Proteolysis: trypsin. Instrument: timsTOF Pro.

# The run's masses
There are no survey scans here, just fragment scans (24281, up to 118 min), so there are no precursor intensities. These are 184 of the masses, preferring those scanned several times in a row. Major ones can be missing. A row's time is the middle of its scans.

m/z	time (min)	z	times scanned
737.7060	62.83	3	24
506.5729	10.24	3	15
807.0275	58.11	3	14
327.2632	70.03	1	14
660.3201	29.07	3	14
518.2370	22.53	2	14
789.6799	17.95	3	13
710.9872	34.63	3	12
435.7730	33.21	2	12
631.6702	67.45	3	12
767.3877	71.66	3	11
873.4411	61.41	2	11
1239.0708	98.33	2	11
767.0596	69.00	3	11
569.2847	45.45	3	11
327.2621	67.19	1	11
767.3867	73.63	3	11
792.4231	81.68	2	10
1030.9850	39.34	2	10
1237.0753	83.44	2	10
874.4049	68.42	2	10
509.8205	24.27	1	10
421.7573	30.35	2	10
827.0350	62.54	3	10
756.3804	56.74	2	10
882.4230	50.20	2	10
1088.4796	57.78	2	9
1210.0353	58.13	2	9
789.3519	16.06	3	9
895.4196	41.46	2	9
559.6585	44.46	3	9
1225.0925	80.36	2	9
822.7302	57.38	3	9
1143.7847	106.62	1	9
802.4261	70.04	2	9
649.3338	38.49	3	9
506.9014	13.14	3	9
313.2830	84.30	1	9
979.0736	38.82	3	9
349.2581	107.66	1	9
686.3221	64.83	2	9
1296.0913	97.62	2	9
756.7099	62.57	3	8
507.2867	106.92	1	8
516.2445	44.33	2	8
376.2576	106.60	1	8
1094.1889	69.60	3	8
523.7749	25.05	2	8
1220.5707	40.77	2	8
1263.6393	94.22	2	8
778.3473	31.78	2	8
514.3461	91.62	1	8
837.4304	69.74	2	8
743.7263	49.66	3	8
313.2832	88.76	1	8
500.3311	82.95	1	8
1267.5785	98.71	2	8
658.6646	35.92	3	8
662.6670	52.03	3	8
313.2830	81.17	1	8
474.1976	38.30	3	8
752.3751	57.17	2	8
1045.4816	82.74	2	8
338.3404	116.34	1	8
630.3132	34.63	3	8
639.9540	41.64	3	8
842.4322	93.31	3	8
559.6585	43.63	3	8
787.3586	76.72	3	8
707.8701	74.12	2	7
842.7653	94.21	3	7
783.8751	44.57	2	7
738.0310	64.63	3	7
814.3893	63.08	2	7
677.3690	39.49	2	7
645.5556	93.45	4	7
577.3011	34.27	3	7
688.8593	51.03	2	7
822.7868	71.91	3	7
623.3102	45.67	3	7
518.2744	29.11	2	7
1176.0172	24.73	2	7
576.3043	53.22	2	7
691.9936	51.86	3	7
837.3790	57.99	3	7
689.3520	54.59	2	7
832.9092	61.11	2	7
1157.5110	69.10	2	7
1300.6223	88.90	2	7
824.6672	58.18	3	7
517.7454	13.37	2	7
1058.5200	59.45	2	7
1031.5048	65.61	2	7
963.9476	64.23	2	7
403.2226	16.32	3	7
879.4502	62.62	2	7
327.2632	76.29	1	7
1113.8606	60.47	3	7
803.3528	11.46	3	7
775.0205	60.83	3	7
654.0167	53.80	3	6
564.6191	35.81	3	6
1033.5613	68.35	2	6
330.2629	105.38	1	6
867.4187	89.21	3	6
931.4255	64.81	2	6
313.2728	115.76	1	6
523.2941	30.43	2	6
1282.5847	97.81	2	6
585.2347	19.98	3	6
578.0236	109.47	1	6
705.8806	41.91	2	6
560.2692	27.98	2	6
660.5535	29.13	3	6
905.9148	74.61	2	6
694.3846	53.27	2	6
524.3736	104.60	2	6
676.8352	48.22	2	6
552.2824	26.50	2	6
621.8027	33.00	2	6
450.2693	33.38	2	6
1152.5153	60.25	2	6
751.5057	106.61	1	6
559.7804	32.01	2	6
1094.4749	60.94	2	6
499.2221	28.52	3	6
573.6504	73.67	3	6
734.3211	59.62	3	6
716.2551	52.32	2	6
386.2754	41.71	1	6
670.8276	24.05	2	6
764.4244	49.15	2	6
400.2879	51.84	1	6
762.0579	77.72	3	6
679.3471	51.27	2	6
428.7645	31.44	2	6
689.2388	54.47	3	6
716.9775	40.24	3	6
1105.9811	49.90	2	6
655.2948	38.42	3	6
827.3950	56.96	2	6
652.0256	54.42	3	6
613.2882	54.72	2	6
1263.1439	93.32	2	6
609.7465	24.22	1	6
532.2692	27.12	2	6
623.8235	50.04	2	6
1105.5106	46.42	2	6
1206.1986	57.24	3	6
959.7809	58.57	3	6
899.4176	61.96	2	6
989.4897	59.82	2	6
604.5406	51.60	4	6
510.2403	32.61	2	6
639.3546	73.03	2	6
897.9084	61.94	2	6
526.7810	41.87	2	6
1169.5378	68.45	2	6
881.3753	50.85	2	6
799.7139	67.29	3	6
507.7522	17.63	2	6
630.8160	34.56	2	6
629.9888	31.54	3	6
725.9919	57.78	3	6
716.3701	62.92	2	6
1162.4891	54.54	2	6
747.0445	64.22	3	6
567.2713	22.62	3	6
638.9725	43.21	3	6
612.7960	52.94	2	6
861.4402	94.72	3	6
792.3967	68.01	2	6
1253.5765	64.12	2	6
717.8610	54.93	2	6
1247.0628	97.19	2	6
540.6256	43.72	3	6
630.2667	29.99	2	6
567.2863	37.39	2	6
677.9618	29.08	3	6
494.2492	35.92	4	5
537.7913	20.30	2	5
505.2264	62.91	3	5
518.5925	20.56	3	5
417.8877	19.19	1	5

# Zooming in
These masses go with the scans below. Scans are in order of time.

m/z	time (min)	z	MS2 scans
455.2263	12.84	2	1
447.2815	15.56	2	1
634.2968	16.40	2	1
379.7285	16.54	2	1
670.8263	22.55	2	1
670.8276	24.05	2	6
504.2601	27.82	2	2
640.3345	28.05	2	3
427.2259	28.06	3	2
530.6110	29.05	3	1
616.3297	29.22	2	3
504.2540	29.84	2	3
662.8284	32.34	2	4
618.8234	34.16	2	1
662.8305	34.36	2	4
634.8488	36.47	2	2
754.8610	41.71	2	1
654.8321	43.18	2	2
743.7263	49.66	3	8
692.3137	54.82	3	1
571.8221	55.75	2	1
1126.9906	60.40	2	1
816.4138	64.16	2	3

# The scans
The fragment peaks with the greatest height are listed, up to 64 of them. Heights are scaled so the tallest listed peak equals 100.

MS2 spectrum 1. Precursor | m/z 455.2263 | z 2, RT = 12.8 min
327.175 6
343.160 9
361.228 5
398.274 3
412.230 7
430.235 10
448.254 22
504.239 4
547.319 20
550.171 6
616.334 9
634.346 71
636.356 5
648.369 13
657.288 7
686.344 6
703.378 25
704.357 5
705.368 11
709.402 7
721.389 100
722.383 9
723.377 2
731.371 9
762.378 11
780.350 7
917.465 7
Assignment: GMSSVSSVR
Match confidence: 0.99
Identified fragments: 721.389 y7; 634.346 y6; 703.378 y7-H2O; 448.254 y4; 547.319 y5; 430.235 y4-H2O; 616.334 y6-H2O; 704.357 y7-NH3

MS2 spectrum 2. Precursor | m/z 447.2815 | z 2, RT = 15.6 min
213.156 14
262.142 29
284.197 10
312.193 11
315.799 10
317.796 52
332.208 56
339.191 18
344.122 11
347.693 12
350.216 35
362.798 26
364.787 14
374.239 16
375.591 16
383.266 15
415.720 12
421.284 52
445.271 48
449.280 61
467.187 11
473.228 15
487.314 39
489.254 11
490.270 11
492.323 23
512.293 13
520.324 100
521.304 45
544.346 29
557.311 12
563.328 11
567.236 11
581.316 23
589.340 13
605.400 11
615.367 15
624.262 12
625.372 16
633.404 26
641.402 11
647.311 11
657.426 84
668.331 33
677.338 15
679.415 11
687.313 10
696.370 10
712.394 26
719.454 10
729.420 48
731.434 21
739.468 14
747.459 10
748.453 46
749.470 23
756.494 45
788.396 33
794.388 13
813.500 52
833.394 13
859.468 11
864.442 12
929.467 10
Assignment: HVIVAINK
Match confidence: 0.99
Identified fragments: 520.324 b5; 657.426 y6; 449.280 b4; 332.208 b3-H2O; 445.271 y4; 756.494 y7; 350.216 b3; 544.346 y5; 633.404 b6; 492.323 a5; 374.239 y3; 383.266 int. VIVA; 739.468 y7-NH3; 719.454 a7; 747.459 b7; 284.197 int. IVA

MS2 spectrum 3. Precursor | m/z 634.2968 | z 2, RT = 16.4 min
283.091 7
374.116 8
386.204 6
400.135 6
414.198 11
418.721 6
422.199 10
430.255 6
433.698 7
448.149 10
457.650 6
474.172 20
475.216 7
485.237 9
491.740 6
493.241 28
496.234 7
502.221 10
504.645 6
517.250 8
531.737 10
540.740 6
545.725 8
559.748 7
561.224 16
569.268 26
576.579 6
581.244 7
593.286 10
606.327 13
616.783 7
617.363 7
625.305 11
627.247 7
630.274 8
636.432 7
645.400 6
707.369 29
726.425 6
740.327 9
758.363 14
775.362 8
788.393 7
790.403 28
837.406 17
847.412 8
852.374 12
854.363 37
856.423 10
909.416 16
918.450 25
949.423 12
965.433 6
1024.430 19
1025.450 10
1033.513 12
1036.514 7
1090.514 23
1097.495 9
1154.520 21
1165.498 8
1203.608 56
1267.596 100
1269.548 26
Assignment: IGDQM[Oxidation]TIAM[Oxidation]QK
Match confidence: 0.99
Identified fragments: 1267.596 precursor; 707.369 y6; 493.241 y4; 1090.514 y10-CH4SO; 1154.520 y10; 561.224 b5; 606.327 y5; 414.198 b4; 625.305 precursor-H2O²⁺; 422.199 y3; 1097.495 y9; 775.362 b7; 965.433 y8-NH3; 491.740 y8²⁺; 540.740 y9-NH3²⁺; 386.204 a4

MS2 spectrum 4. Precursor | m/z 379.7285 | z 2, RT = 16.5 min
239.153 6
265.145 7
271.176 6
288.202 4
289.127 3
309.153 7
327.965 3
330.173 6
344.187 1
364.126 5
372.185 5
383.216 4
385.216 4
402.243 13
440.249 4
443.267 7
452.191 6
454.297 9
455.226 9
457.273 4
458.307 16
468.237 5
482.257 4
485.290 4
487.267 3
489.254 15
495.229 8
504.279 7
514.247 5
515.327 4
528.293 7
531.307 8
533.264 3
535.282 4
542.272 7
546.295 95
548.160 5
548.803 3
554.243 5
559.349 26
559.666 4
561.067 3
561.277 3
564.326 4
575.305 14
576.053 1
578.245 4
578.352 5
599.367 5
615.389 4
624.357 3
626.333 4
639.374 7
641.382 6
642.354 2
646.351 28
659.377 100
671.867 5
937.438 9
Assignment: VLGSNLR
Match confidence: 0.60
Identified fragments: 659.377 y6; 546.295 y5; 402.243 y3; 528.293 y5-H2O; 265.145 y5-NH3²⁺; 271.176 y2-NH3; 641.382 y6-H2O; 372.185 int. LGSN; 288.202 y2; 385.216 y3-NH3; 642.354 y6-NH3

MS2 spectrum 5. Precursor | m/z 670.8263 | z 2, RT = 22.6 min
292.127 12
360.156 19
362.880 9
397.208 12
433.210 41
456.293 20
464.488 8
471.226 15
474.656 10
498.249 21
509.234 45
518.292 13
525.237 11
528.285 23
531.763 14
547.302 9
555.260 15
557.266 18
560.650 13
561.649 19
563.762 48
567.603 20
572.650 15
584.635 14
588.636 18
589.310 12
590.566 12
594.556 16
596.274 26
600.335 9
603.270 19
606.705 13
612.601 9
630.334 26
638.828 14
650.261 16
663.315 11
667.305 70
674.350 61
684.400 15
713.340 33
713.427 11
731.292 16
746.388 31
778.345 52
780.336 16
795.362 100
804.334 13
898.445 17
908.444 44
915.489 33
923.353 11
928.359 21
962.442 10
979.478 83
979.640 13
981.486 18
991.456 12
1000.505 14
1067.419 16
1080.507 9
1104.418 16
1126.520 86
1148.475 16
Assignment: TLM[Oxidation]ALQASTM[Oxidation]NK
Match confidence: 0.99
Identified fragments: 795.362 y7; 1126.520 y10; 979.478 y9; 667.305 y6; 674.350 b6; 778.345 y7-NH3; 563.762 y10²⁺; 509.234 y4; 908.444 y8; 433.210 b4; 915.489 y9-CH4SO; 596.274 y5; 528.285 b5-H2O; 531.763 y10-CH4SO²⁺; 638.828 precursor-CH4SO²⁺; 1080.507 b10

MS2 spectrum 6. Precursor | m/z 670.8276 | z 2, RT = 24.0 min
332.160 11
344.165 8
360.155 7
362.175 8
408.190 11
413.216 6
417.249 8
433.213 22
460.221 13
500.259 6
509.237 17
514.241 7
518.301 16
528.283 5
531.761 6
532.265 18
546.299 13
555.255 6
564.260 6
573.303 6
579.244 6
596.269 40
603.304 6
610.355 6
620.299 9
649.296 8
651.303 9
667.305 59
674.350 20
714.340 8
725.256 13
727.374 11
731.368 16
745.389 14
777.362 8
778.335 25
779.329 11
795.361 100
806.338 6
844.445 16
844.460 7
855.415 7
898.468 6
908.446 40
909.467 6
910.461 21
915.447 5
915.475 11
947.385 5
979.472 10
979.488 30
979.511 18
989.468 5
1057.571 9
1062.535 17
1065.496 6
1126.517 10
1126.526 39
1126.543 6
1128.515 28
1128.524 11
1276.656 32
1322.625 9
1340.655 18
The same precursor as scan 5. Shared peaks include that scan's b6, y4, y5, y6, y7, y8, y9 and y10.
Assignment: TLM[Oxidation]ALQASTM[Oxidation]NK
Match confidence: 0.99
Identified fragments: 795.361 y7; 667.305 y6; 908.446 y8; 596.269 y5; 1126.526 y10; 979.488 y9; 778.335 y7-NH3; 433.213 b4; 674.350 b6; 1340.655 precursor; 509.237 y4; 731.368 y7-CH4SO; 844.445 y8-CH4SO; 518.301 a5; 745.389 b7; 460.221 int. M[Oxidation]ALQ; 546.299 b5; 408.190 y3; 332.160 int. LM[Oxidation]A; 727.374 b7-H2O; 620.299 y11²⁺; 649.296 y6-H2O; 777.362 y7-H2O; 362.175 b3; 344.165 b3-H2O; 603.304 y6-CH4SO; 579.244 y5-NH3; 555.255 y10-NH3²⁺; 610.355 b6-CH4SO; 915.447 b9-H2O; 528.283 b5-H2O

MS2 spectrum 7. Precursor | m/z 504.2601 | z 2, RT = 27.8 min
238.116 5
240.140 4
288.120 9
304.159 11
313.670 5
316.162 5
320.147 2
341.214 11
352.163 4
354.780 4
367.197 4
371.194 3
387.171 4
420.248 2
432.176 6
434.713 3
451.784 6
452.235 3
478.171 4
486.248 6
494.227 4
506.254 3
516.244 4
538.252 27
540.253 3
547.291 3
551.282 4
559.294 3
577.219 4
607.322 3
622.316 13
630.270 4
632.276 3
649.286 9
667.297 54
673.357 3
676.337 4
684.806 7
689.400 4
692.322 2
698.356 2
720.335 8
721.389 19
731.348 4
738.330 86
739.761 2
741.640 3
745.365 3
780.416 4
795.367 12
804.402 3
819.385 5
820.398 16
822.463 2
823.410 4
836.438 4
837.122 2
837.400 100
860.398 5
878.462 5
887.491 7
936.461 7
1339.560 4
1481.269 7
Assignment: unidentified

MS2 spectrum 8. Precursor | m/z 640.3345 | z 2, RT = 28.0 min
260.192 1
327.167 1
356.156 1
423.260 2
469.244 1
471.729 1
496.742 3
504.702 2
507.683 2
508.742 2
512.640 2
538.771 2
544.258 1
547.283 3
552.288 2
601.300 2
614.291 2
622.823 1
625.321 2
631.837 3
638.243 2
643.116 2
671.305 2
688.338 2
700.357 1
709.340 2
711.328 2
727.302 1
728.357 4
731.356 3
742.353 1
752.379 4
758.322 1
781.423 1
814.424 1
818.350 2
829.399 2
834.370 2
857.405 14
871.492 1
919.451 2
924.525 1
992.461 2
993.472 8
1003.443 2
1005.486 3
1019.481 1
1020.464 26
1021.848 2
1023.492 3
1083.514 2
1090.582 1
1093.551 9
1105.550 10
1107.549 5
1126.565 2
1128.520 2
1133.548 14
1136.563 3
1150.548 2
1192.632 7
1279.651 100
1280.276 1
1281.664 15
Assignment: SVANRAEEYLK
Match confidence: 0.99
Identified fragments: 1279.651 precursor; 1020.464 b9; 1133.548 b10; 857.405 b8; 1105.550 a10; 1093.551 y9; 1192.632 y10; 752.379 y6; 728.357 b7; 1005.486 y8-NH3; 547.283 y9²⁺; 711.328 b7-NH3; 552.288 y4; 538.771 y9-NH3²⁺; 1003.443 b9-NH3; 423.260 y3; 260.192 y2

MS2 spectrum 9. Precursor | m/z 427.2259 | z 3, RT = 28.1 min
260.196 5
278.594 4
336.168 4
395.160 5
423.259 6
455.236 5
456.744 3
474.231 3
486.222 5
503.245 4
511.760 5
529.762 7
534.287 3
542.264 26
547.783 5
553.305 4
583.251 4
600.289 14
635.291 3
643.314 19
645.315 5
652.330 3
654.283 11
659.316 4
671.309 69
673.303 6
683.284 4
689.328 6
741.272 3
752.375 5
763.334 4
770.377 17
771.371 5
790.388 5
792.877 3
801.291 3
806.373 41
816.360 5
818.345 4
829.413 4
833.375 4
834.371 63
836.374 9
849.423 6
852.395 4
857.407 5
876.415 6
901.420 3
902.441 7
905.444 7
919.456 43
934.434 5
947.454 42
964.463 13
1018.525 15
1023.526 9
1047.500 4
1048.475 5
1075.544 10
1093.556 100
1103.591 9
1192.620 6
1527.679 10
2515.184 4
The same neutral mass as scan 8, at another charge and at about the same time. The peaks in common include that scan's b8, y2, y3, y6, y9 and y10.
Assignment: SVANRAEEYLK
Match confidence: 0.99
Identified fragments: 1093.556 y9; 1075.544 y9-H2O; 1192.620 y10; 423.259 y3; 752.375 y6; 857.407 b8; 511.760 y8²⁺; 260.196 y2; 503.245 y8-NH3²⁺; 829.413 a8; 534.287 y4-H2O

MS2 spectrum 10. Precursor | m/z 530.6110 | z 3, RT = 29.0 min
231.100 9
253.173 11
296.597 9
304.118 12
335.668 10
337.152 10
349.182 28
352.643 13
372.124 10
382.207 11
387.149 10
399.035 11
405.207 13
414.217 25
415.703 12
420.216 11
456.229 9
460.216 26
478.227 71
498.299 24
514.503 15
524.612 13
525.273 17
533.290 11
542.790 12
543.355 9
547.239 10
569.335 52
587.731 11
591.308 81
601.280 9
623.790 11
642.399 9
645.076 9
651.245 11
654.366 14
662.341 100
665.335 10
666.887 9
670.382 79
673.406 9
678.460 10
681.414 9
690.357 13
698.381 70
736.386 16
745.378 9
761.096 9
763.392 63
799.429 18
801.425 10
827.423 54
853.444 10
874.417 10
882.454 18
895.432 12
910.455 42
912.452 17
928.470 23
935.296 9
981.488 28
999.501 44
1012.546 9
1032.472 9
Assignment: LREVAEETALESSR
Match confidence: 0.99
Identified fragments: 662.341 y6; 591.308 y5; 670.382 a6; 478.227 y4; 698.381 b6; 763.392 y7; 827.423 b7; 569.335 b5; 999.501 b9; 910.455 b8-H2O; 981.488 b9-H2O; 349.182 y3; 460.216 y4-H2O; 414.217 b7²⁺; 498.299 b4; 928.470 b8; 799.429 a7; 405.207 b7-H2O²⁺; 524.612 precursor-H2O³⁺; 382.207 y7²⁺; 874.417 y8-H2O; 456.229 b8-NH3²⁺; 745.378 y7-H2O; 231.100 y4-NH3²⁺

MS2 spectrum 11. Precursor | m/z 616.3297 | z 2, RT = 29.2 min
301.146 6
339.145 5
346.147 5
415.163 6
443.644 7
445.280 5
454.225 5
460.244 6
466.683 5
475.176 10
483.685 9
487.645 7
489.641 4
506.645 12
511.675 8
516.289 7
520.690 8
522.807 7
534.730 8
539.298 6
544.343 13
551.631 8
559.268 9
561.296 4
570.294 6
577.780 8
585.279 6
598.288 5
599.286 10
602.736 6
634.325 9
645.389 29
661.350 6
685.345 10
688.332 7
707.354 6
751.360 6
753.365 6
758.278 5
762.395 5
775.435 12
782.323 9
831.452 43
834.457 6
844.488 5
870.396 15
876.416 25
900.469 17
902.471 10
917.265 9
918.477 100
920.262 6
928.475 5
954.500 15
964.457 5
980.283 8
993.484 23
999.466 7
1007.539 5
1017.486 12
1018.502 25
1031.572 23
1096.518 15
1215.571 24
Assignment: EAISGETGQVIK
Match confidence: 0.90
Identified fragments: 918.477 y9; 831.452 y8; 645.389 y6; 1031.572 y10; 900.469 y9-H2O; 544.343 y5; 516.289 y10²⁺

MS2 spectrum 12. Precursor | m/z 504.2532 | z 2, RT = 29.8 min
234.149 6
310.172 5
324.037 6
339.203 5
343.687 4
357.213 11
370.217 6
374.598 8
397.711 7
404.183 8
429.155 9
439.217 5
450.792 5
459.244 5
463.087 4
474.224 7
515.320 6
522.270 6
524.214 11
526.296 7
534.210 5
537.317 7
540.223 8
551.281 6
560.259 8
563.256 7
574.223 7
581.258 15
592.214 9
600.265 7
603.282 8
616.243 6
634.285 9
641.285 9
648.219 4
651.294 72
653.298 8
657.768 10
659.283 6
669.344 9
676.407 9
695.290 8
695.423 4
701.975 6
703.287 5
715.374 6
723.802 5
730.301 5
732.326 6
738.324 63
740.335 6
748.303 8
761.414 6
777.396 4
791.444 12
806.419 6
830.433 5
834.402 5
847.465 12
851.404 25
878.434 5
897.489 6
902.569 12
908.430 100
Assignment: VGLSPDEYK
Match confidence: 0.99
Identified fragments: 908.430 y8; 651.294 y5; 738.324 y6; 851.404 y7; 357.213 b4; 551.281 b6-H2O; 439.217 y3; 310.172 y2; 339.203 b4-H2O

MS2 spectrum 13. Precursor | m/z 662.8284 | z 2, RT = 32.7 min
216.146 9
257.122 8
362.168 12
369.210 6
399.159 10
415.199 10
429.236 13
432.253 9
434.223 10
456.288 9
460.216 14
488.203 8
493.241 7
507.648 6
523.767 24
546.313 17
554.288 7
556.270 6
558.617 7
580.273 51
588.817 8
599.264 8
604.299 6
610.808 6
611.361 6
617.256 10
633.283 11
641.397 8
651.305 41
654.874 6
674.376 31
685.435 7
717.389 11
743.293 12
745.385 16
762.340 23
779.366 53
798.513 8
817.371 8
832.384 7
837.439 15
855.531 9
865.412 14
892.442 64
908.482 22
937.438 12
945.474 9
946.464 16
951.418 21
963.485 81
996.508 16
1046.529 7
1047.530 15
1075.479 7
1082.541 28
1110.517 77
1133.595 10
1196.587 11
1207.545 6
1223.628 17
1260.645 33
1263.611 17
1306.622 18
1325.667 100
Compared with scan 5, the neutral mass is about 16.00 Da lighter. Shifted by that mass: scan 5's y4 to 493.241, y5 to 580.273, y6 to 651.305, y7 to 779.366, y8 to 892.442.
Assignment: TLM[Oxidation]ALQASTMNK
Match confidence: 0.99
Identified fragments: 963.485 y9; 1110.517 y10; 892.442 y8; 779.366 y7; 580.273 y5; 651.305 y6; 762.340 y7-NH3; 946.464 y9-NH3; 745.385 b7; 460.216 int. M[Oxidation]ALQ; 362.168 b3; 717.389 a7; 415.199 b4-H2O; 945.474 y9-H2O; 493.241 y4; 369.210 b4-CH4SO

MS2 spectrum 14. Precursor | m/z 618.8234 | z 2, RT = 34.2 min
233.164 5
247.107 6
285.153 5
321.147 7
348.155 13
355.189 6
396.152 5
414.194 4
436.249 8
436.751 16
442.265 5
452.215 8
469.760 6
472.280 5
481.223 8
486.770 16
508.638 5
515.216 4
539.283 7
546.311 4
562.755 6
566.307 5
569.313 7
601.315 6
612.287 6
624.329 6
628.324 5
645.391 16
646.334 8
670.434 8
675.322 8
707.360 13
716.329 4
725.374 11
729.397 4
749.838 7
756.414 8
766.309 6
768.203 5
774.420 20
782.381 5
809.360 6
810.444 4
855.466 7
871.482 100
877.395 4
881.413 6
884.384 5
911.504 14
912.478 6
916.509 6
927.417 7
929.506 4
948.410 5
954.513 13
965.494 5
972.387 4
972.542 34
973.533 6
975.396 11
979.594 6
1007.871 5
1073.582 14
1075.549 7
Assignment: YTTPEGVQITK
Match confidence: 0.90
Identified fragments: 871.482 y8; 972.542 y9; 486.770 y9²⁺; 645.391 y6; 1073.582 y10; 348.155 b3-H2O; 954.513 y9-H2O; 756.414 y7-H2O; 436.249 y8²⁺; 247.107 b2-H2O; 624.329 int. PEGVQI; 472.280 y4-NH3; 442.265 int. VQIT; 285.153 int. GVQ; 414.194 int. EGVQ

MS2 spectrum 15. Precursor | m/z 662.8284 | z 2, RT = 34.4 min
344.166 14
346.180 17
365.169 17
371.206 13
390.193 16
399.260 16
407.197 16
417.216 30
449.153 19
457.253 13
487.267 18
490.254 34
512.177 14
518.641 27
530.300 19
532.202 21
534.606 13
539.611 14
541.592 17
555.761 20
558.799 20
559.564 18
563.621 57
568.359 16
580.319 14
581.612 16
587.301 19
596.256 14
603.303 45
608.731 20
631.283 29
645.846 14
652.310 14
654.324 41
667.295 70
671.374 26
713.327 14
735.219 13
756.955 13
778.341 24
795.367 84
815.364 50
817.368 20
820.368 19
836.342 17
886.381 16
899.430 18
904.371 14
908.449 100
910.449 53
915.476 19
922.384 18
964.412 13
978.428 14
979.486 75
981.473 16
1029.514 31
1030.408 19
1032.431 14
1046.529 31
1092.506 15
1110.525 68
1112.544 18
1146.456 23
Against scan 5, the neutral mass is about 16.00 Da lighter. The peaks in common include scan 5's y7, y8 and y9. Shifted by that mass, divided by the ion's charge: scan 5's b4 to 417.216, y10 to 1110.525, y10²⁺ to 555.761.
Assignment: TLMALQASTM[Oxidation]NK
Match confidence: 0.90
Identified fragments: 908.449 y8; 795.367 y7; 979.486 y9; 1110.525 y10; 603.303 y11-H2O²⁺; 654.324 precursor-NH3²⁺; 1046.529 y10-CH4SO; 417.216 b4; 778.341 y7-NH3; 555.761 y10²⁺; 530.300 b5; 346.180 b3; 1092.506 y10-H2O

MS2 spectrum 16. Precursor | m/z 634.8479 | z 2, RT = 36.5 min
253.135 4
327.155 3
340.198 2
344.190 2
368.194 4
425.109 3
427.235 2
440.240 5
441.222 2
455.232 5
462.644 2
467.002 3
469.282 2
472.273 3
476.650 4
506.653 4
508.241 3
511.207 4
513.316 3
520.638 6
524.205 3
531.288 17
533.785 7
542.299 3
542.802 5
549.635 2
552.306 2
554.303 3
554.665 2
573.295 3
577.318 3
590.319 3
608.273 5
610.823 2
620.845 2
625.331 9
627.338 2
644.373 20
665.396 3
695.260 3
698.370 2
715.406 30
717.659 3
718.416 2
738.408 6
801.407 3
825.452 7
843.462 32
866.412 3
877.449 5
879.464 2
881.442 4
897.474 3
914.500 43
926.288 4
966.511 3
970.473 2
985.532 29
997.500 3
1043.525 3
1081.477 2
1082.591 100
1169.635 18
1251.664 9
Assignment: VSPAAQAIINER
Match confidence: 0.99
Identified fragments: 1082.591 y10; 914.500 y8; 843.462 y7; 715.406 y6; 985.532 y9; 644.373 y5; 1169.635 y11; 531.288 y4; 625.331 b7; 825.452 y7-H2O; 738.408 b8; 368.194 int. PAAQ; 897.474 y8-NH3; 554.303 b6; 627.338 y5-NH3; 698.370 y6-NH3

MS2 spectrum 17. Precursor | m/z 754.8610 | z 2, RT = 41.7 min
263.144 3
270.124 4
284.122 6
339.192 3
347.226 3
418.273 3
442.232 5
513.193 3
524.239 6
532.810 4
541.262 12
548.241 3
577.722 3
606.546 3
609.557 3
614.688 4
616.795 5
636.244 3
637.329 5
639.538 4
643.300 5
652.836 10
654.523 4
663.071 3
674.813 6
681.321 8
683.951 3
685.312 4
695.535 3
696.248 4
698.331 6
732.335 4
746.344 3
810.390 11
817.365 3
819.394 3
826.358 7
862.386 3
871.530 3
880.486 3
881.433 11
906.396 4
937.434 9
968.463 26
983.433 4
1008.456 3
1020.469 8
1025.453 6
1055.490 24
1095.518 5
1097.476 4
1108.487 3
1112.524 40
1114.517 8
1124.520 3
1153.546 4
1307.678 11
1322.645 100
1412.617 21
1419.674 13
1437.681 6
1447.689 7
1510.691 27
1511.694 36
Assignment: ADPIGSSAYNDALSK
Match confidence: 0.99
Identified fragments: 1322.645 y13; 1112.524 y11; 968.463 y9; 1055.490 y10; 1419.674 y14-H2O; 541.262 b6; 881.433 y8; 810.390 y7; 652.836 y13-H2O²⁺; 681.321 b8-H2O; 1437.681 y14; 284.122 b3; 548.241 y11-NH3²⁺; 862.386 b9; 746.344 precursor-NH3²⁺; 347.226 y3; 418.273 y4

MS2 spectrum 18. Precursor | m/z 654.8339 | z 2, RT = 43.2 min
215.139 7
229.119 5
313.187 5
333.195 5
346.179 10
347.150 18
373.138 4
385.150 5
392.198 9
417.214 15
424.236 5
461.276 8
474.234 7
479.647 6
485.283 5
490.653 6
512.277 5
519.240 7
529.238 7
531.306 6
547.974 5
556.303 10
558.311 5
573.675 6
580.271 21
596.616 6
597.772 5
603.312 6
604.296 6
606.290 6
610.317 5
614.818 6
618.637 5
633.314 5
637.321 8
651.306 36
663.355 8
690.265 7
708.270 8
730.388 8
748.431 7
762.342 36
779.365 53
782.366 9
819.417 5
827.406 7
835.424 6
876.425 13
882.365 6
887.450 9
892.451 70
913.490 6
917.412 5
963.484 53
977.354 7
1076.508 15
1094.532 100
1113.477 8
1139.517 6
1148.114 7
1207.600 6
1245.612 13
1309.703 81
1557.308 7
Against scan 13, the neutral mass is about 15.99 Da lighter. Shared peaks include that scan's y5, y6, y7, y8 and y9. Shifted by that mass: scan 13's b3 to 346.179, y10 to 1094.532.
Assignment: TLMALQASTMNK
Match confidence: 0.99
Identified fragments: 1094.532 y10; 892.451 y8; 963.484 y9; 779.365 y7; 762.342 y7-NH3; 651.306 y6; 580.271 y5; 1076.508 y10-H2O; 417.214 b4; 346.179 b3; 392.198 y3; 215.139 b2; 1207.600 y11; 313.187 int. ALQ; 633.314 y6-H2O; 512.277 b5-H2O

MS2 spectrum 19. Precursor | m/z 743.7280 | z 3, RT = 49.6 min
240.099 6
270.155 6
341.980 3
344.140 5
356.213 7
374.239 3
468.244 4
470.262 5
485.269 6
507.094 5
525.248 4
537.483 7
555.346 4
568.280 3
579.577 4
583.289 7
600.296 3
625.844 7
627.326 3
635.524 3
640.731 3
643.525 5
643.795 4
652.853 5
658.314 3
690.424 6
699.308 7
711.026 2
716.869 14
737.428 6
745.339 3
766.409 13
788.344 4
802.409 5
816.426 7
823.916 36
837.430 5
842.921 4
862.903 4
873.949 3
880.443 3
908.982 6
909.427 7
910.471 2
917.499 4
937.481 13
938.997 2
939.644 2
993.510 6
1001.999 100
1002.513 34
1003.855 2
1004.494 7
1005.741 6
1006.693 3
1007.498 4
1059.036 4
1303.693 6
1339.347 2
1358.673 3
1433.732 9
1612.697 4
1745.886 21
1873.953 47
Assignment: no reliable match

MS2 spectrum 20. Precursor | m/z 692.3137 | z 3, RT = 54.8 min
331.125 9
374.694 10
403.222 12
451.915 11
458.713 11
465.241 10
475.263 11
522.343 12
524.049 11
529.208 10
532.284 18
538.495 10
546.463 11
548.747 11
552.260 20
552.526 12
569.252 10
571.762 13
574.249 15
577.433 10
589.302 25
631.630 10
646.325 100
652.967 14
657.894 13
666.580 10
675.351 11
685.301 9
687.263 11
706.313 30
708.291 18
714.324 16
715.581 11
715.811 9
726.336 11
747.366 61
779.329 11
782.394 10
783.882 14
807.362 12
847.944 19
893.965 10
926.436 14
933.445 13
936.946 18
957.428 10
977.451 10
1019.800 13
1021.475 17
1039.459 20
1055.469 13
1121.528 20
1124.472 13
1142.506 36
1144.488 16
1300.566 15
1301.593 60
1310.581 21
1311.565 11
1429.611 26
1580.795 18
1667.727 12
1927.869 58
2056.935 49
Assignment: SDQ[Deamidated]YGRVFTSWTGGGAAASR
Match confidence: 0.60
Identified fragments: 646.325 y8; 747.366 y9; 1142.506 b10; 706.313 b12-H2O²⁺; 1429.611 b12; 589.302 y7; 1310.581 b11-H2O; 552.260 y12-H2O²⁺; 1121.528 y12; 936.946 y18²⁺; 1580.795 y16; 532.284 y6; 708.291 b6; 571.762 b10²⁺; 933.445 y10; 1055.469 b9; 807.362 b7; 475.263 y5; 1311.565 b11-NH3; 458.713 y10-NH3²⁺; 782.394 y16-NH3²⁺

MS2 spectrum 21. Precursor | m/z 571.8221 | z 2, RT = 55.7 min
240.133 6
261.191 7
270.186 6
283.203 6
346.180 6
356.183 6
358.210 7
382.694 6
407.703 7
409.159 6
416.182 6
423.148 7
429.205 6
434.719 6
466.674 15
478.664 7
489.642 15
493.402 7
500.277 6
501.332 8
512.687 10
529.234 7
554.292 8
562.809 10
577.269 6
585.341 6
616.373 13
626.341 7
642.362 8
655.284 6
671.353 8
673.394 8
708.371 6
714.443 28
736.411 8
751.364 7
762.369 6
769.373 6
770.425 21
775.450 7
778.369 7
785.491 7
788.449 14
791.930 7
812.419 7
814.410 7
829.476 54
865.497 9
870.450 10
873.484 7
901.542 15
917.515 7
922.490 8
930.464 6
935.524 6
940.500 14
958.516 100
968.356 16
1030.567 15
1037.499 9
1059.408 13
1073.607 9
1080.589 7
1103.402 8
Assignment: ALEDVNQLLK
Match confidence: 0.70
Identified fragments: 958.516 y8; 829.476 y7; 714.443 y6; 940.500 y8-H2O; 562.809 precursor-H2O²⁺; 501.332 y4; 429.205 b4

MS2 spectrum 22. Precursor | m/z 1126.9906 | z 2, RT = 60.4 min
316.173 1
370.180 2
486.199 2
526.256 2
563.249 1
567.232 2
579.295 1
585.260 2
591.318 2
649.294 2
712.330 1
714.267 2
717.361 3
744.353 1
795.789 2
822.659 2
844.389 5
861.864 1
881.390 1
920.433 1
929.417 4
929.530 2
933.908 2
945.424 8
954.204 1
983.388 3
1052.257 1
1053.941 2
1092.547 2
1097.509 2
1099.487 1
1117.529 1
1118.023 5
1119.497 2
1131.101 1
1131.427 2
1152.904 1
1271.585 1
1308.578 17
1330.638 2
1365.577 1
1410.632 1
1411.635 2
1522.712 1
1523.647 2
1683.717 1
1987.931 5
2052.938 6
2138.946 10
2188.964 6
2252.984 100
Assignment: NSPADVM[Oxidation]LTPDIGPM[Oxidation]YDGAEK
Match confidence: 0.60
Identified fragments: 1308.578 y12; 2138.946 y20; 945.424 b9; 844.389 b8; 1987.931 y19-CH4SO; 933.908 y17-NH3²⁺; 714.267 b7-NH3; 1522.712 y14

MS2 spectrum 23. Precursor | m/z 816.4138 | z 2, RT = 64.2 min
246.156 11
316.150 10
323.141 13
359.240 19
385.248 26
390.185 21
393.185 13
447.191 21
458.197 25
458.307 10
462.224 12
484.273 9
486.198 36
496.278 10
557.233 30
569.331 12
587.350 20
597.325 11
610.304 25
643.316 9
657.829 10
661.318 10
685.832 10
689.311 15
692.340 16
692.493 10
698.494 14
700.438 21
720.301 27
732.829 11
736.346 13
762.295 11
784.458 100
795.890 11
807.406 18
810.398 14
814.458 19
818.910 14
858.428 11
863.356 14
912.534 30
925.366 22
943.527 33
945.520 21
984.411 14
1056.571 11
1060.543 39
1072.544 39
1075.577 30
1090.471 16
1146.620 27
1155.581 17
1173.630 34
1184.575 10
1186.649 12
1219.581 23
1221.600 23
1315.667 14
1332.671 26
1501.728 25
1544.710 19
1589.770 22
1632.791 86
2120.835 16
Assignment: [Gln->pyro-Glu]-QPGGYAYQPGLTLQR
Match confidence: 0.90
Identified fragments: 784.458 y7; 486.198 b5; 1075.577 y9; 912.534 y8; 557.233 b6; 720.301 b7; 1146.620 y10; 807.406 precursor-H2O²⁺; 984.411 b10-H2O; 323.141 b4

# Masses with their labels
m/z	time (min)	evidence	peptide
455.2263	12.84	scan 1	GMSSVSSVR
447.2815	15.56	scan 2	HVIVAINK
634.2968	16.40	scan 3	IGDQM[Oxidation]TIAM[Oxidation]QK
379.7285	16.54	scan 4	VLGSNLR (uncertain)
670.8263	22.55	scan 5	TLM[Oxidation]ALQASTM[Oxidation]NK
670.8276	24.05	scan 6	TLM[Oxidation]ALQASTM[Oxidation]NK
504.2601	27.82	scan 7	unassigned
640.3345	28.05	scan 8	SVANRAEEYLK
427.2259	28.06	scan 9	SVANRAEEYLK
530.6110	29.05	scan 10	LREVAEETALESSR
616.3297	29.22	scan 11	EAISGETGQVIK
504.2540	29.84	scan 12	VGLSPDEYK
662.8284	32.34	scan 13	TLM[Oxidation]ALQASTMNK
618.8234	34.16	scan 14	YTTPEGVQITK
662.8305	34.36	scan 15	TLMALQASTM[Oxidation]NK
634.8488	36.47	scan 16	VSPAAQAIINER
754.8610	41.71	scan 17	ADPIGSSAYNDALSK
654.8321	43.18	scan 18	TLMALQASTMNK
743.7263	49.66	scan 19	unassigned
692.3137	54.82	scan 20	SDQ[Deamidated]YGRVFTSWTGGGAAASR (uncertain)
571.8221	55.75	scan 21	ALEDVNQLLK (uncertain)
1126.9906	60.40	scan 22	NSPADVM[Oxidation]LTPDIGPM[Oxidation]YDGAEK (uncertain)
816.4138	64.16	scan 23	[Gln->pyro-Glu]-QPGGYAYQPGLTLQR